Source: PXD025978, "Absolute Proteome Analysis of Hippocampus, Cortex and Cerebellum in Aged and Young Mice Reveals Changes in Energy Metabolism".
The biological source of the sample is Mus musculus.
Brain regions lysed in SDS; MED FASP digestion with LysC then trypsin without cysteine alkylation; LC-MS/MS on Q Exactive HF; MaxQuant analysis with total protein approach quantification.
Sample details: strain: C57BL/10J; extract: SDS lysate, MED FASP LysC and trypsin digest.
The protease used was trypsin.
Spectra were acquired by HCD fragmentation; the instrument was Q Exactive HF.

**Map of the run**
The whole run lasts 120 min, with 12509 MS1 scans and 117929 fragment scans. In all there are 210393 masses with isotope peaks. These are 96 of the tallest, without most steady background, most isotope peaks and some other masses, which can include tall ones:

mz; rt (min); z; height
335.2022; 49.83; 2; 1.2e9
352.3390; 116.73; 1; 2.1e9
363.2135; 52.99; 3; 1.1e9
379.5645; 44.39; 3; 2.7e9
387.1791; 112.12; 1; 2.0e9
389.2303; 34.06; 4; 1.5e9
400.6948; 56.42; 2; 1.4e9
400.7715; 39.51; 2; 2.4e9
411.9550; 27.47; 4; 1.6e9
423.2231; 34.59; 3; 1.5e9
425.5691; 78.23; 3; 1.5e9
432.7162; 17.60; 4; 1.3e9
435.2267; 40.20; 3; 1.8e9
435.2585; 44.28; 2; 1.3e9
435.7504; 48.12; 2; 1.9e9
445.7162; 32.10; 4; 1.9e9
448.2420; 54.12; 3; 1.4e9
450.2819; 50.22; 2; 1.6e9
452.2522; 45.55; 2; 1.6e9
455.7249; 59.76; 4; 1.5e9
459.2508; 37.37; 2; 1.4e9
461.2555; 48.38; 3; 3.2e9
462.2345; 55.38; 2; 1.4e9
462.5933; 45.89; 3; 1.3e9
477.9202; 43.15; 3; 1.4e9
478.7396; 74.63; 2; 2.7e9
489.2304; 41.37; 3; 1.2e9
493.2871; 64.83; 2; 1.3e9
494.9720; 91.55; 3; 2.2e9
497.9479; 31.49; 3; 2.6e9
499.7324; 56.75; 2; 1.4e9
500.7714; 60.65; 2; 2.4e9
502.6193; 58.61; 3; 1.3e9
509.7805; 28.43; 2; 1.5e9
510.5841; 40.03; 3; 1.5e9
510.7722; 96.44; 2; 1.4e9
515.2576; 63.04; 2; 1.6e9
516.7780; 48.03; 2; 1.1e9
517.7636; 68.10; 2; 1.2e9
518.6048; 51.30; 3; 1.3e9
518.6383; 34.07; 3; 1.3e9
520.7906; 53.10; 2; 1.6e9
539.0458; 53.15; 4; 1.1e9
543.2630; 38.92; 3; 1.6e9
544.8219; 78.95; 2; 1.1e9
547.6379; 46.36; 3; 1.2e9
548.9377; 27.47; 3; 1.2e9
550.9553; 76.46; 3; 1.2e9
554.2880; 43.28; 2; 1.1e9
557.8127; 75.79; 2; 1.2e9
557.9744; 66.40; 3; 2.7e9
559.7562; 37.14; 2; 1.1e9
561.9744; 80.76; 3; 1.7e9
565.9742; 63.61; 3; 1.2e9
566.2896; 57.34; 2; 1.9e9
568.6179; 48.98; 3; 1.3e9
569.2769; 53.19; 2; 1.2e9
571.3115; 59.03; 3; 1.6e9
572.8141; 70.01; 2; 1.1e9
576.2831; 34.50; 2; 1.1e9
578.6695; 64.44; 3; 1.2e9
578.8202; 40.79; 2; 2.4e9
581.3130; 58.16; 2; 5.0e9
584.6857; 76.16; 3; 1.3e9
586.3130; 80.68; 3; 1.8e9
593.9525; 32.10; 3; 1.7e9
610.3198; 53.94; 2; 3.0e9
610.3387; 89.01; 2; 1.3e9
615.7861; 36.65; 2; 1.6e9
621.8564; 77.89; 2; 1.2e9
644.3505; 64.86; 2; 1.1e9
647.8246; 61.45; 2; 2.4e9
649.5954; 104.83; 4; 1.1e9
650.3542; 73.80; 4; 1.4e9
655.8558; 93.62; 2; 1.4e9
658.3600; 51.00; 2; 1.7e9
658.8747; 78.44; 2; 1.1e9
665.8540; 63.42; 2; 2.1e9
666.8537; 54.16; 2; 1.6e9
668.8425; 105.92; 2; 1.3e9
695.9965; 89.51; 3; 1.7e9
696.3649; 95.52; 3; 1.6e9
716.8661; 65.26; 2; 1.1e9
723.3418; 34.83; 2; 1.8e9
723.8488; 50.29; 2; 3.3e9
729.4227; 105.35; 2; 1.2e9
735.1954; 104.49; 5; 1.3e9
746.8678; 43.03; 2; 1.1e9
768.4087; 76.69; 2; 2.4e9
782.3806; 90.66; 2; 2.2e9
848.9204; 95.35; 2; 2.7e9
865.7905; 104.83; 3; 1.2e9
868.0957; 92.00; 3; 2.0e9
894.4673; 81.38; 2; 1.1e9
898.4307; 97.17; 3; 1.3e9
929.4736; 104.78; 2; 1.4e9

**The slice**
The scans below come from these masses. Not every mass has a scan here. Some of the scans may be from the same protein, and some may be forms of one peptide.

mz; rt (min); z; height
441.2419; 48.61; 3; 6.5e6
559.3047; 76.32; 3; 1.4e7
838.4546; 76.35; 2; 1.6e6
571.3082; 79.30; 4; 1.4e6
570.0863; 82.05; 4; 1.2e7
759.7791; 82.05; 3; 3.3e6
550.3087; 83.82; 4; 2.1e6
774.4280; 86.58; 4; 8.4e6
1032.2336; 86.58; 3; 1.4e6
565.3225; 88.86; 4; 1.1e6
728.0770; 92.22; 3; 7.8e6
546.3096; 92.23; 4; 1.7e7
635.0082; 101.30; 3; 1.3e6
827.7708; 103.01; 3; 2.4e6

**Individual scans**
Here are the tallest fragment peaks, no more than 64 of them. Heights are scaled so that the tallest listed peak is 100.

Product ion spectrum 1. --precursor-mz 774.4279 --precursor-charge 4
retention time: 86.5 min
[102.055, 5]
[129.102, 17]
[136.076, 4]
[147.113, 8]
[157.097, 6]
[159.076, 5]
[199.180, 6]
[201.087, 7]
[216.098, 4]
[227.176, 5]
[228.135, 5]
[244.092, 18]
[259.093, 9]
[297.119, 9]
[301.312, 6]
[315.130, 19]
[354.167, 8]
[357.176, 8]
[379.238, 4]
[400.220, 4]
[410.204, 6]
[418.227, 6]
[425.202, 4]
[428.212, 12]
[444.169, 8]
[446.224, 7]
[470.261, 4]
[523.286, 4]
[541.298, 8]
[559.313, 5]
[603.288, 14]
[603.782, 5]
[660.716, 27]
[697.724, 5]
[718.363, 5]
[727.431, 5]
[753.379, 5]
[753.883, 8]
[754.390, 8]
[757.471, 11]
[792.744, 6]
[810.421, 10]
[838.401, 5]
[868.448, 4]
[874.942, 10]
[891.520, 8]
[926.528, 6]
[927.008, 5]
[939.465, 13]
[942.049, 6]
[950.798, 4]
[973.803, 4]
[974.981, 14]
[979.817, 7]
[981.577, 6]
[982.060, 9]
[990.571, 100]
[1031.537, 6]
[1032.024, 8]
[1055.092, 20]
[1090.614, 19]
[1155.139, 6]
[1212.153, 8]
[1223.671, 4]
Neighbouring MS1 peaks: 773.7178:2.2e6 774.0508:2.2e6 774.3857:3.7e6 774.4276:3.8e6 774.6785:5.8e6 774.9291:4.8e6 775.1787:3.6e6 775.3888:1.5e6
Top candidate: ASSSILINEAEPTTNIQIRLADGGRLVQK [90%]
Marked peaks:
- y1+, 147.113
- y7+, 757.471
- y7++, 379.238
- y13++, 727.431
- y16++, 891.520
- y17++, 942.049
- y18++, 990.571
- y18+++, 660.716
- y19++, 1055.092
- y20++, 1090.614
- y21++, 1155.139
- y22++, 1212.153
- b2+, 159.076
- b5+, 446.224
- b6+, 559.313
- y1-H2O+, 129.102
- y18-NH3++, 982.060
- b4-H2O+, 315.130
- b5-H2O+, 428.212
- b6-H2O+, 541.298
- a5+, 418.227
- int IL-CO, 199.180
- int EA, 201.087
- int TN, 216.098
- int IL, 227.176
- int IN, 228.135
- int NE, 244.092
- int INE, 357.176
- int LINE, 470.261
- imm(E), 102.055

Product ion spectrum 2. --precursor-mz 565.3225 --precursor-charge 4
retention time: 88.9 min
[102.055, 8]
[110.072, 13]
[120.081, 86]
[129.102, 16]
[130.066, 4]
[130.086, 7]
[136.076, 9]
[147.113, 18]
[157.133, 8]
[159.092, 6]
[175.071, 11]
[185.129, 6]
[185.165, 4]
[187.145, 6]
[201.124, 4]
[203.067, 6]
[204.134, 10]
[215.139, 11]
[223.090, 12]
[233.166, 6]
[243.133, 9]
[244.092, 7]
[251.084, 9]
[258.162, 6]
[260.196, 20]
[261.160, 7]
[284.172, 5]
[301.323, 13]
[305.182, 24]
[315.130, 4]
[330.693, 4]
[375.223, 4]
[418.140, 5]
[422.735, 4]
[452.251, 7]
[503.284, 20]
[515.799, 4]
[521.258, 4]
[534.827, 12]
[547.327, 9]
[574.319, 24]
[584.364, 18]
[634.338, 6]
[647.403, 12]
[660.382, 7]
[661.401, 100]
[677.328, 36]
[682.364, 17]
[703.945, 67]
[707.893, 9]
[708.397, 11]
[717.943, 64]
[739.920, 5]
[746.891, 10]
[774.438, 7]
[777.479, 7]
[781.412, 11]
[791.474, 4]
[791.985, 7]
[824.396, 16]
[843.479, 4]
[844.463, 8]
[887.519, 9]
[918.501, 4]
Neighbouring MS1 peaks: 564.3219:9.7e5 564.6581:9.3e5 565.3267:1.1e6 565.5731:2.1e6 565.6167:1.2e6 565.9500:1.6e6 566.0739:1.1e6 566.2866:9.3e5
Top candidate: VRTIIIRSEVPGIFCAGADLK [99%]
Marked peaks:
- y1+, 147.113
- y2+, 260.196
- y3+, 375.223
- y5+, 503.284
- y6+, 574.319
- y7+, 677.328
- y8+, 824.396
- b9++, 534.827
- b10++, 584.364
- b12++, 661.401
- b13++, 717.943
- b14++, 791.474
- y1-H2O+, 129.102
- y1-NH3+, 130.086
- b2-NH3++, 120.081
- int TI-CO, 187.145
- int TI, 215.139
- int FC-CO, 223.090
- int IF-CO, 233.166
- int GAD, 244.092
- int FC, 251.084
- int IF, 261.160
- int AGAD, 315.130
- imm(E), 102.055

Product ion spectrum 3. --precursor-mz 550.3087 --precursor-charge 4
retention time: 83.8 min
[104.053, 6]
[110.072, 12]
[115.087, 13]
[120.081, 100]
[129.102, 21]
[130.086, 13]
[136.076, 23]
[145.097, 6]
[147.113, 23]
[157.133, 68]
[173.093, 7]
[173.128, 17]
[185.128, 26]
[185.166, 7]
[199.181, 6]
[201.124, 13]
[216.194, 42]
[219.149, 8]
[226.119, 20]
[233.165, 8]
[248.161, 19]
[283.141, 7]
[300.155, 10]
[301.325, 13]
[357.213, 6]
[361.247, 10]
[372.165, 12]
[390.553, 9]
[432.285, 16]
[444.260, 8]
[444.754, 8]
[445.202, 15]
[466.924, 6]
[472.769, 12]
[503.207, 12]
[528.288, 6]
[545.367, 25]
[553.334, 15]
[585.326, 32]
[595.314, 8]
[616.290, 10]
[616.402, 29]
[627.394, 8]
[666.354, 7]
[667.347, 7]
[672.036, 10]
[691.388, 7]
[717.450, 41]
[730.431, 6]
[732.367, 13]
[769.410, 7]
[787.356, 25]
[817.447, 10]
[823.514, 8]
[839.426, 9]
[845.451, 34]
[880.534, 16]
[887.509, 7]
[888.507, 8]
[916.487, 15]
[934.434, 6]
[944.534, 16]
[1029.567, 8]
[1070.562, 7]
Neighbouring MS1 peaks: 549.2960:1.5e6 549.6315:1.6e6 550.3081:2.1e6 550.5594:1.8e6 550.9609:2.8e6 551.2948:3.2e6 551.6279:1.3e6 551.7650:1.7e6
Top candidate: ALDLAREFLPQGPVAM(ox)RVAK [90%]
Marked peaks:
- y1+, 147.113
- y6+, 691.388
- y8+, 887.509
- y8++, 444.260
- y9+, 944.534
- y9++, 472.769
- y11++, 585.326
- y11+++, 390.553
- y18+++, 672.036
- b2+, 185.128
- b3+, 300.155
- b8+, 916.487
- b9+, 1029.567
- y1-H2O+, 129.102
- y1-NH3+, 130.086
- y2-NH3+, 201.124
- y6-CH4SO+, 627.394
- y8-CH4SO+, 823.514
- y9-CH4SO+, 880.534
- y10-NH3++, 528.288
- a2+, 157.133
- int PQG, 283.141
- imm(M), 104.053
- imm(F), 120.081

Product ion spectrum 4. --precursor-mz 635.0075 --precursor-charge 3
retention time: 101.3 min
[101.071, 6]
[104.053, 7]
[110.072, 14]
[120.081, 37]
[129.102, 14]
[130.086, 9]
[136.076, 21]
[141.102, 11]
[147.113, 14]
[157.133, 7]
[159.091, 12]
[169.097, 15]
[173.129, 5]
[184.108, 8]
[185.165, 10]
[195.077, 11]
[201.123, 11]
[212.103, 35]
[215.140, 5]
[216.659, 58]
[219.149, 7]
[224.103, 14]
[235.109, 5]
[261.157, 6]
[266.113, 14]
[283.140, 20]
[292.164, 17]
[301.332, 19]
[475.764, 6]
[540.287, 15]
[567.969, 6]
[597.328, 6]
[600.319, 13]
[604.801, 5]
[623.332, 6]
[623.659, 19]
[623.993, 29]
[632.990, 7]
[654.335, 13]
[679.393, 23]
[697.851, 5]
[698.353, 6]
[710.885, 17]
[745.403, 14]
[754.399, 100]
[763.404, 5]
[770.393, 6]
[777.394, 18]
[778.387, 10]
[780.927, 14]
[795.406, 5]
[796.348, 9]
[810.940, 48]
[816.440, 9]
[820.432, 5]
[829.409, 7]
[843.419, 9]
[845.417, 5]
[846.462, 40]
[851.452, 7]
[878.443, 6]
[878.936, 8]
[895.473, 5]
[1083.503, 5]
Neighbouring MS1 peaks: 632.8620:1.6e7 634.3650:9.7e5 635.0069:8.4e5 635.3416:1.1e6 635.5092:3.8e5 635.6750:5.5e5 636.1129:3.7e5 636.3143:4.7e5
Top candidate: NPAISLVEERDFRPFL [99%]
Marked peaks:
- y5+, 679.393
- y7++, 475.764
- y8++, 540.287
- y9++, 604.801
- y10++, 654.335
- y11++, 710.885
- y12++, 754.399
- y13++, 810.940
- y14++, 846.462
- b2+, 212.103
- b3+, 283.140
- y6-NH3+, 777.394
- b2-NH3+, 195.077
- b3-NH3+, 266.113
- a2+, 184.108
- int PA-CO, 141.102
- int PA, 169.097
- int IS-CO, 173.129
- int IS, 201.123
- imm(F), 120.081

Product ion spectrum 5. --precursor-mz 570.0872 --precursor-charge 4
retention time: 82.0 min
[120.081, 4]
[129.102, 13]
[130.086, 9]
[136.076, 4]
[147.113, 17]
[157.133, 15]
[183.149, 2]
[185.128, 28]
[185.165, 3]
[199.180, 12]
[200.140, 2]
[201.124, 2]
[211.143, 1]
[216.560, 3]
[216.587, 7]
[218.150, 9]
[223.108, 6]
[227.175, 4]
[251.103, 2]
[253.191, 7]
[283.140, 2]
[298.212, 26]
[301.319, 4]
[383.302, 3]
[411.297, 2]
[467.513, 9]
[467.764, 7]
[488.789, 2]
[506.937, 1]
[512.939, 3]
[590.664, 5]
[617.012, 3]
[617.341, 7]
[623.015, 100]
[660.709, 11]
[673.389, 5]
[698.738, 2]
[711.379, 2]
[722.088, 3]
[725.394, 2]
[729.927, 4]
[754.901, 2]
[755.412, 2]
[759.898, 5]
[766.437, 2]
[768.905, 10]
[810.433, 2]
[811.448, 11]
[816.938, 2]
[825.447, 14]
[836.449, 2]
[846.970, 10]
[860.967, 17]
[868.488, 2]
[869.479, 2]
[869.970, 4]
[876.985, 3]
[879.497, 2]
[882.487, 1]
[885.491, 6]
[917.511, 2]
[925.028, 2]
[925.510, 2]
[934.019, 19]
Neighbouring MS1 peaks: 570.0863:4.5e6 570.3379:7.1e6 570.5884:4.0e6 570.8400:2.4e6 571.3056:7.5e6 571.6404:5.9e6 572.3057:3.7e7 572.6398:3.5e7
Top candidate: LAIIPGGGGTQRLPRAIGMSLAK [90%]
Marked peaks:
- y1+, 147.113
- y2+, 218.150
- y18++, 885.491
- y18+++, 590.664
- y19++, 934.019
- y19+++, 623.015
- y20+++, 660.709
- y22+++, 722.088
- b2+, 185.128
- b3+, 298.212
- b4+, 411.297
- y1-H2O+, 129.102
- y1-NH3+, 130.086
- y2-H2O+, 200.140
- y2-NH3+, 201.124
- y18-NH3++, 876.985
- y19-NH3++, 925.510
- a2+, 157.133
- a4+, 383.302
- int IP-CO, 183.149
- int II-CO, 199.180
- int IP, 211.143
- int II, 227.175

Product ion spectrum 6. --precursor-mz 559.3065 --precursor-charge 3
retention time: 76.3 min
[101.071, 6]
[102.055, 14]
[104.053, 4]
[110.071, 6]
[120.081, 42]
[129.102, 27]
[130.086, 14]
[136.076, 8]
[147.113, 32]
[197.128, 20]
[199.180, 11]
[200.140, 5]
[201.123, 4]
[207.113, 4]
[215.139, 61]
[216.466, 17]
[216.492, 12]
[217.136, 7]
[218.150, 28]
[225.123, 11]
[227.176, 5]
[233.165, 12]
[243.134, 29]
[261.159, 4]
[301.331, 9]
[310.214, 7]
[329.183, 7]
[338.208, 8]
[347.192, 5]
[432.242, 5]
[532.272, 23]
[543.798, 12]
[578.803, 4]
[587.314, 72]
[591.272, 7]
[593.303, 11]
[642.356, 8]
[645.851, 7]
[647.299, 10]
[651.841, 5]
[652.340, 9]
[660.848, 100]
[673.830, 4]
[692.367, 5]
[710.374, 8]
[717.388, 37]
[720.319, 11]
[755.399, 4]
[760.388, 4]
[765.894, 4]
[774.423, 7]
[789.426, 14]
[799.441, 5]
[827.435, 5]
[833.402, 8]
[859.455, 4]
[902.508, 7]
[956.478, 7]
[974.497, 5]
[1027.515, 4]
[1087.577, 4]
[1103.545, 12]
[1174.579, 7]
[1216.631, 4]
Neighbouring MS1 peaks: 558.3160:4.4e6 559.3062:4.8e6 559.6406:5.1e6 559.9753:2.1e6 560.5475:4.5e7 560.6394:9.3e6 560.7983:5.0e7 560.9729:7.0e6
Top candidate: ELIFSARVLDGQEAK [99%]
Marked peaks:
- y1+, 147.113
- y2+, 218.150
- y3+, 347.192
- y5+, 532.272
- y6+, 647.299
- y7+, 760.388
- y8+, 859.455
- y10++, 543.798
- y11++, 587.314
- y12++, 660.848
- y13++, 717.388
- b2+, 243.134
- y1-H2O+, 129.102
- y1-NH3+, 130.086
- y2-H2O+, 200.140
- y2-NH3+, 201.123
- y3-H2O+, 329.183
- y11-NH3++, 578.803
- y12-H2O++, 651.841
- y12-NH3++, 652.340
- b2-H2O+, 225.123
- b3-H2O+, 338.208
- b7-H2O+, 799.441
- a1+, 102.055
- a2+, 215.139
- int LI-CO, 199.180
- int LI, 227.176
- int IF-CO, 233.165
- int IF, 261.159
- imm(Q), 101.071
- imm(F), 120.081

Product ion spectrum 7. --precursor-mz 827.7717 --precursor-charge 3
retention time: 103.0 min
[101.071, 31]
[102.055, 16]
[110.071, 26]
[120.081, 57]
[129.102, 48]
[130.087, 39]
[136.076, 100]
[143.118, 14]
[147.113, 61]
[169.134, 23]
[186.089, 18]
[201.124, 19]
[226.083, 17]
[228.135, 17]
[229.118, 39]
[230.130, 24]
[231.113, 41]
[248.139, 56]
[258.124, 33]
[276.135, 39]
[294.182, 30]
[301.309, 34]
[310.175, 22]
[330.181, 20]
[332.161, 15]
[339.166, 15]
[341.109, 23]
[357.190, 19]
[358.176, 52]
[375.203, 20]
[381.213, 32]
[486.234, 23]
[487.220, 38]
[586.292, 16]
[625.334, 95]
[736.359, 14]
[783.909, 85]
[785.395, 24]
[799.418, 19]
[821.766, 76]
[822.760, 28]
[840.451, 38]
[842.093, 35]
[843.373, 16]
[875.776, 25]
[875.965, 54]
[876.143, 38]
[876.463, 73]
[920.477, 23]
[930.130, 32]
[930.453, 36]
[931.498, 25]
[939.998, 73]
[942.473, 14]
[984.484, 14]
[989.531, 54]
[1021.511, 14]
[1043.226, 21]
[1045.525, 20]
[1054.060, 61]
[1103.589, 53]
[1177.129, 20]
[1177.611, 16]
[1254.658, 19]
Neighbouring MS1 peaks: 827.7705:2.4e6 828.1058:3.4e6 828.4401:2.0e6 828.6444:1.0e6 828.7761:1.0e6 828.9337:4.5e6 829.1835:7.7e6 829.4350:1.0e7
Top candidate: QFVEVQALPSRGAMTLQPFSFK [99%]
Marked peaks:
- y1+, 147.113
- y2+, 294.182
- y3+, 381.213
- y5+, 625.334
- y14++, 783.909
- y15++, 840.451
- y16++, 875.965
- y17++, 939.998
- y18++, 989.531
- y19++, 1054.060
- y20++, 1103.589
- y21++, 1177.129
- b2+, 276.135
- b3+, 375.203
- y1-H2O+, 129.102
- y1-NH3+, 130.087
- b2-H2O+, 258.124
- b3-H2O+, 357.190
- b3-NH3+, 358.176
- b4-H2O+, 486.234
- b4-NH3+, 487.220
- b5-NH3+, 586.292
- b15-H2O++, 799.418
- b17-NH3++, 920.477
- a1+, 101.071
- a2+, 248.139
- p-H2O+++, 821.766
- int VE-CO, 201.124
- int VQ, 228.135
- int VE, 229.118
- int PFS, 332.161
- imm(E), 102.055
- imm(F), 120.081
- y16++ isotope, 876.463

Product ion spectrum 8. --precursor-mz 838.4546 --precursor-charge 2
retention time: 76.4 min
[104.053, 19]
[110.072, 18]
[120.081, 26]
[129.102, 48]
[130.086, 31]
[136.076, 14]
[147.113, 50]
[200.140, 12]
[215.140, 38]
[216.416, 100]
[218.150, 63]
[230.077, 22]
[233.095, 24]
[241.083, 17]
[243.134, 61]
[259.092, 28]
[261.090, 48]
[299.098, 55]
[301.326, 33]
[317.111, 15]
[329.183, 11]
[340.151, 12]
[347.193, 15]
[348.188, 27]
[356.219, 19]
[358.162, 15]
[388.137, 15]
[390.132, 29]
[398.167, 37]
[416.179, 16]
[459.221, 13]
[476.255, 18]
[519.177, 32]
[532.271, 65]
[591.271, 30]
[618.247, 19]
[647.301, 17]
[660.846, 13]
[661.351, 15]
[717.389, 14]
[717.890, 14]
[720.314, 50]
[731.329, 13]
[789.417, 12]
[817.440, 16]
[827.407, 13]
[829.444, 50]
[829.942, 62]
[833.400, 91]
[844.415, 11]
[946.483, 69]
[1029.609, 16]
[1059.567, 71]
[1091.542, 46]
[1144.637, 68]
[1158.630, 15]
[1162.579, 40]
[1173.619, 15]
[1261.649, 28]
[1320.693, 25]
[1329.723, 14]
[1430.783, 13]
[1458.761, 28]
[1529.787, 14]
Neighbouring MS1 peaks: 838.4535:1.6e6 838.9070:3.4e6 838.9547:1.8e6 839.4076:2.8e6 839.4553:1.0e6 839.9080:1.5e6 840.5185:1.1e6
Same neutral mass as scan 6, in a different charge state and at about the same time. The peaks in common include that scan's b2+, y1+, y2+, y3+, y5+, y6+, y12++ and y13++.
Top candidate: ELIFSARVLDGQEAK [99%]
Marked peaks:
- y1+, 147.113
- y2+, 218.150
- y3+, 347.193
- y5+, 532.271
- y6+, 647.301
- y11+, 1173.619
- y12+, 1320.693
- y12++, 660.846
- y13++, 717.389
- b2+, 243.134
- b3+, 356.219
- b6+, 661.351
- b9+, 1029.609
- b10+, 1144.637
- b12+, 1329.723
- b13+, 1458.761
- b14+, 1529.787
- y1-H2O+, 129.102
- y1-NH3+, 130.086
- y2-H2O+, 200.140
- y3-H2O+, 329.183
- a2+, 215.140
- p-H2O++, 829.444
- p-NH3++, 829.942
- imm(F), 120.081
- y13++ isotope, 717.890

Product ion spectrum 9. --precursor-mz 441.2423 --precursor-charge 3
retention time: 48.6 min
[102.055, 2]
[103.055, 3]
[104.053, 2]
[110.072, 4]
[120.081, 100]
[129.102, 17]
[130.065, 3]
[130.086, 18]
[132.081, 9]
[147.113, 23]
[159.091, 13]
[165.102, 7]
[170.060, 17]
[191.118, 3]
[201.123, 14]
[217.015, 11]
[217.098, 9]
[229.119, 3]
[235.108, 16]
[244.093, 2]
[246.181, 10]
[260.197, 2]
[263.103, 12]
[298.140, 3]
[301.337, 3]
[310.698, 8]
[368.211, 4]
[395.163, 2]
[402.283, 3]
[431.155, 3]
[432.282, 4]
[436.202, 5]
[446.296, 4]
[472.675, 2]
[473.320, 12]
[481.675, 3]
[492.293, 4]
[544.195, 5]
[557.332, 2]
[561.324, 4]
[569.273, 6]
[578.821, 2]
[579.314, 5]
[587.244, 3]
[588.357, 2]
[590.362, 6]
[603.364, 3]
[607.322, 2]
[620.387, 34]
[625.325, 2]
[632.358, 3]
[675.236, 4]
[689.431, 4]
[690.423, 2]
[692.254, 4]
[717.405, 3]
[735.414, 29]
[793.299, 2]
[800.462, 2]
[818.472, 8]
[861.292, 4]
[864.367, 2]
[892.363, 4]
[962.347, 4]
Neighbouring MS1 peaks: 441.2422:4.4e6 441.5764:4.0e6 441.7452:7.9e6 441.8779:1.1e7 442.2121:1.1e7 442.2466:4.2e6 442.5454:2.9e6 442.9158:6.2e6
Top candidate: FQDIEVSRISK [80%]
Marked peaks:
- y1+, 147.113
- y5+, 590.362
- y6+, 689.431
- y7+, 818.472
- y1-H2O+, 129.102
- y1-NH3+, 130.086
- y7-H2O+, 800.462
- y10-H2O++, 578.821
- y10-NH3++, 579.314
- imm(E), 102.055
- imm(F), 120.081

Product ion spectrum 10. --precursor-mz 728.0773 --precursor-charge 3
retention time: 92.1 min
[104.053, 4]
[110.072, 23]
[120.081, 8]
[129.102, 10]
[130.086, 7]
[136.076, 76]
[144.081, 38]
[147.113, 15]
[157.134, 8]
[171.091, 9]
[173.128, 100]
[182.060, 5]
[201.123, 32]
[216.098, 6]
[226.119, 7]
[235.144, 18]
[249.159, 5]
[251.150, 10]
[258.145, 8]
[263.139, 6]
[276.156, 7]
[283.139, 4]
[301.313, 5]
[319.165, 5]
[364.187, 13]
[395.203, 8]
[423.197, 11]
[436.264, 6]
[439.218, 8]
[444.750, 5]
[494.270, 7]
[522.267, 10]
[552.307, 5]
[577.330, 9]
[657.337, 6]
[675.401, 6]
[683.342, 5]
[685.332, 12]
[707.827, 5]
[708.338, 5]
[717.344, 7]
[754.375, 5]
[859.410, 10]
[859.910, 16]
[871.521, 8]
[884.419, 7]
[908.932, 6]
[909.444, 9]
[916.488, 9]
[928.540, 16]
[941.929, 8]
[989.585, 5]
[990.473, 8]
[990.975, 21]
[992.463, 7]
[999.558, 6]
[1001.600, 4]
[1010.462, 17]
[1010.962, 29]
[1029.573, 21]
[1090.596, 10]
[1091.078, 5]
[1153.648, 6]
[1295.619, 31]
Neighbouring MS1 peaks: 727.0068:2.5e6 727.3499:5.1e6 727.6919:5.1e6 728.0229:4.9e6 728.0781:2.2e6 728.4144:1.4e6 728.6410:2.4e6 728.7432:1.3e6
Against scan 3, this peptide measures about 16.00 Da lighter. Shared peaks include that scan's b8+, b9+ and y1+. Shifted by that mass, divided by the ion's charge: that scan's y6+ to 675.401, y8+ to 871.521, y8++ to 436.264, y9+ to 928.540, y11++ to 577.330.
Top candidate: ALDLAREFLPQGPVAMRVAK [90%]
Marked peaks:
- y1+, 147.113
- y6+, 675.401
- y8+, 871.521
- y8++, 436.264
- y9+, 928.540
- y11+, 1153.648
- y11++, 577.330
- y18++, 999.558
- b8+, 916.488
- b9+, 1029.573
- y1-H2O+, 129.102
- y1-NH3+, 130.086
- y2-NH3+, 201.123
- a2+, 157.134
- imm(M), 104.053
- imm(F), 120.081

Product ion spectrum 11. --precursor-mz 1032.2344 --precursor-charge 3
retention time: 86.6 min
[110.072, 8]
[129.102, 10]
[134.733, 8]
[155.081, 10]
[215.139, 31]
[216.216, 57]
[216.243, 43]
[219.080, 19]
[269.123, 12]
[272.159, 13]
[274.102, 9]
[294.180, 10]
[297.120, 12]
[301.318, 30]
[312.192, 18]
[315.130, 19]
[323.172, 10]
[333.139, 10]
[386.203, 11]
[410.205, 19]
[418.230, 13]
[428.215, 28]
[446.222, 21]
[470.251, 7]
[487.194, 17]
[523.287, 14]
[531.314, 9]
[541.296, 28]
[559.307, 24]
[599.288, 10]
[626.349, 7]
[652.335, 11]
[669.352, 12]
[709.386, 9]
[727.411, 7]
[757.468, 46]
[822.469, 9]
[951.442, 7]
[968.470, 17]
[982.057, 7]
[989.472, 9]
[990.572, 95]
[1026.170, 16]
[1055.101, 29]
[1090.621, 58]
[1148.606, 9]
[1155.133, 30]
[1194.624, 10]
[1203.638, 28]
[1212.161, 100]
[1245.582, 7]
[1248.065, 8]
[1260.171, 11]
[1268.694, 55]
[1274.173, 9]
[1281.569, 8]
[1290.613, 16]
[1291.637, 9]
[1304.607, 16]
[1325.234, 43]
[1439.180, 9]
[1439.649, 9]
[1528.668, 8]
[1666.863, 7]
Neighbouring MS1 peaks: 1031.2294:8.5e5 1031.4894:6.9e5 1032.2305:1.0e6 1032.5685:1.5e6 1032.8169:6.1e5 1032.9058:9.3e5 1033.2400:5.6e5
The same neutral mass as scan 1, in a different charge state and at about the same time. Recurring here: scan 1's b5+, b6+, y7+, y18++, y19++, y20++, y21++ and y22++.
Top candidate: ASSSILINEAEPTTNIQIRLADGGRLVQK [90%]
Marked peaks:
- y7+, 757.468
- y18++, 990.572
- y19++, 1055.101
- y20++, 1090.621
- y21++, 1155.133
- y22++, 1212.161
- y23++, 1268.694
- y24++, 1325.234
- b4+, 333.139
- b5+, 446.222
- b6+, 559.307
- y1-H2O+, 129.102
- y18-NH3++, 982.057
- y22-NH3++, 1203.638
- y23-NH3++, 1260.171
- b4-H2O+, 315.130
- b5-H2O+, 428.215
- b6-H2O+, 541.296
- a5+, 418.230
- a6+, 531.314

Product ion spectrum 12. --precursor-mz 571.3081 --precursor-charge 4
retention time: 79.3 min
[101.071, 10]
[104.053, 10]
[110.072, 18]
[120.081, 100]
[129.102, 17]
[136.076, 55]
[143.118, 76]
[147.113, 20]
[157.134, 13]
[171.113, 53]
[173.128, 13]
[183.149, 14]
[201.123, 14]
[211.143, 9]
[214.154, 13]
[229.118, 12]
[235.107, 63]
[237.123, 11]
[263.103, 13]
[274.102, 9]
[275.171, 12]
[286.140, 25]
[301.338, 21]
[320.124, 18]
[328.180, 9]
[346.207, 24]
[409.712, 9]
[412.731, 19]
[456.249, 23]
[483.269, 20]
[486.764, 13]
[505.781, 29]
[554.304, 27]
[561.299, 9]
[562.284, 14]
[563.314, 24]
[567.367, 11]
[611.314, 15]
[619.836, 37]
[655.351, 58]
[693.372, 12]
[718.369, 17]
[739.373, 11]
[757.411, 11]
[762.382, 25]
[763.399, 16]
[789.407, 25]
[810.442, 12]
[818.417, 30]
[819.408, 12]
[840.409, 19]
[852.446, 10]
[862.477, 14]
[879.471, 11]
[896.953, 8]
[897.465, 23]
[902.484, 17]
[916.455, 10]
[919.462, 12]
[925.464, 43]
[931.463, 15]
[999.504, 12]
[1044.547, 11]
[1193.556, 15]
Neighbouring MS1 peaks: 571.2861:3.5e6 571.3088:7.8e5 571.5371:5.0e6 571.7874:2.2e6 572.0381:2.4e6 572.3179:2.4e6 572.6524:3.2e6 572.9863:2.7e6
Top candidate: RPLSIQDSFVEVSPVCPRPR [90%]
Marked peaks:
- y7++, 412.731
- y8++, 456.249
- y9++, 505.781
- y11++, 619.836
- y12++, 693.372
- b5+, 567.367
- b7+, 810.442
- b9+, 1044.547
- y5-NH3+, 611.314
- y10-H2O++, 561.299
- b8-H2O+, 879.471
- b17-NH3++, 919.462
- imm(Q), 101.071
- imm(F), 120.081
Likely interfering peptide: VADFGLSRLMTGDTYTAHAGAK/4 at m/z 571.29, with y1+ 147.113, b2+ 171.113, y3+ 275.171, b3+ 286.140, y4+ 346.207, y5+ 483.269, y6+ 554.304, y7+ 655.351, y8+ 818.417

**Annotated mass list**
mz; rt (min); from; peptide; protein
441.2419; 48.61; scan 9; FQDIEVSRISK (uncertain); Lgi2, if the peptide is right
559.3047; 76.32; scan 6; ELIFSARVLDGQEAK; Auh
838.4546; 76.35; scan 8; ELIFSARVLDGQEAK; Auh
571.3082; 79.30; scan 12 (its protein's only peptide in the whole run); RPLSIQDSFVEVSPVCPRPR; Sema4b (rests on one peptide)
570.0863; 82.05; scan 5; LAIIPGGGGTQRLPRAIGMSLAK; Auh
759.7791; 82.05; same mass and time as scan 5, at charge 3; LAIIPGGGGTQRLPRAIGMSLAK; Auh
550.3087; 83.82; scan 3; ALDLAREFLPQGPVAM(ox)RVAK; Auh
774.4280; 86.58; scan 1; ASSSILINEAEPTTNIQIRLADGGRLVQK; Nsfl1c
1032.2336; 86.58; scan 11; ASSSILINEAEPTTNIQIRLADGGRLVQK; Nsfl1c
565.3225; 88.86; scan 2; VRTIIIRSEVPGIFCAGADLK; Auh
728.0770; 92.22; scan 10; ALDLAREFLPQGPVAMRVAK; Auh
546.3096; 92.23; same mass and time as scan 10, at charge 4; ALDLAREFLPQGPVAMRVAK; Auh
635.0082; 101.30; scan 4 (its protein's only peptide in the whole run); NPAISLVEERDFRPFL; Chst1 (rests on one peptide)
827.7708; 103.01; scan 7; QFVEVQALPSRGAMTLQPFSFK; Lgi2

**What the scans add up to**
- Scans 2, 3, 5, 6, 8 and 10: 4 peptides of Methylglutaconyl-CoA hydratase, mitochondrial (Auh, Q9JLZ3). These scans cover residues 99-119, 187-224 and 246-265 of its 314 residues.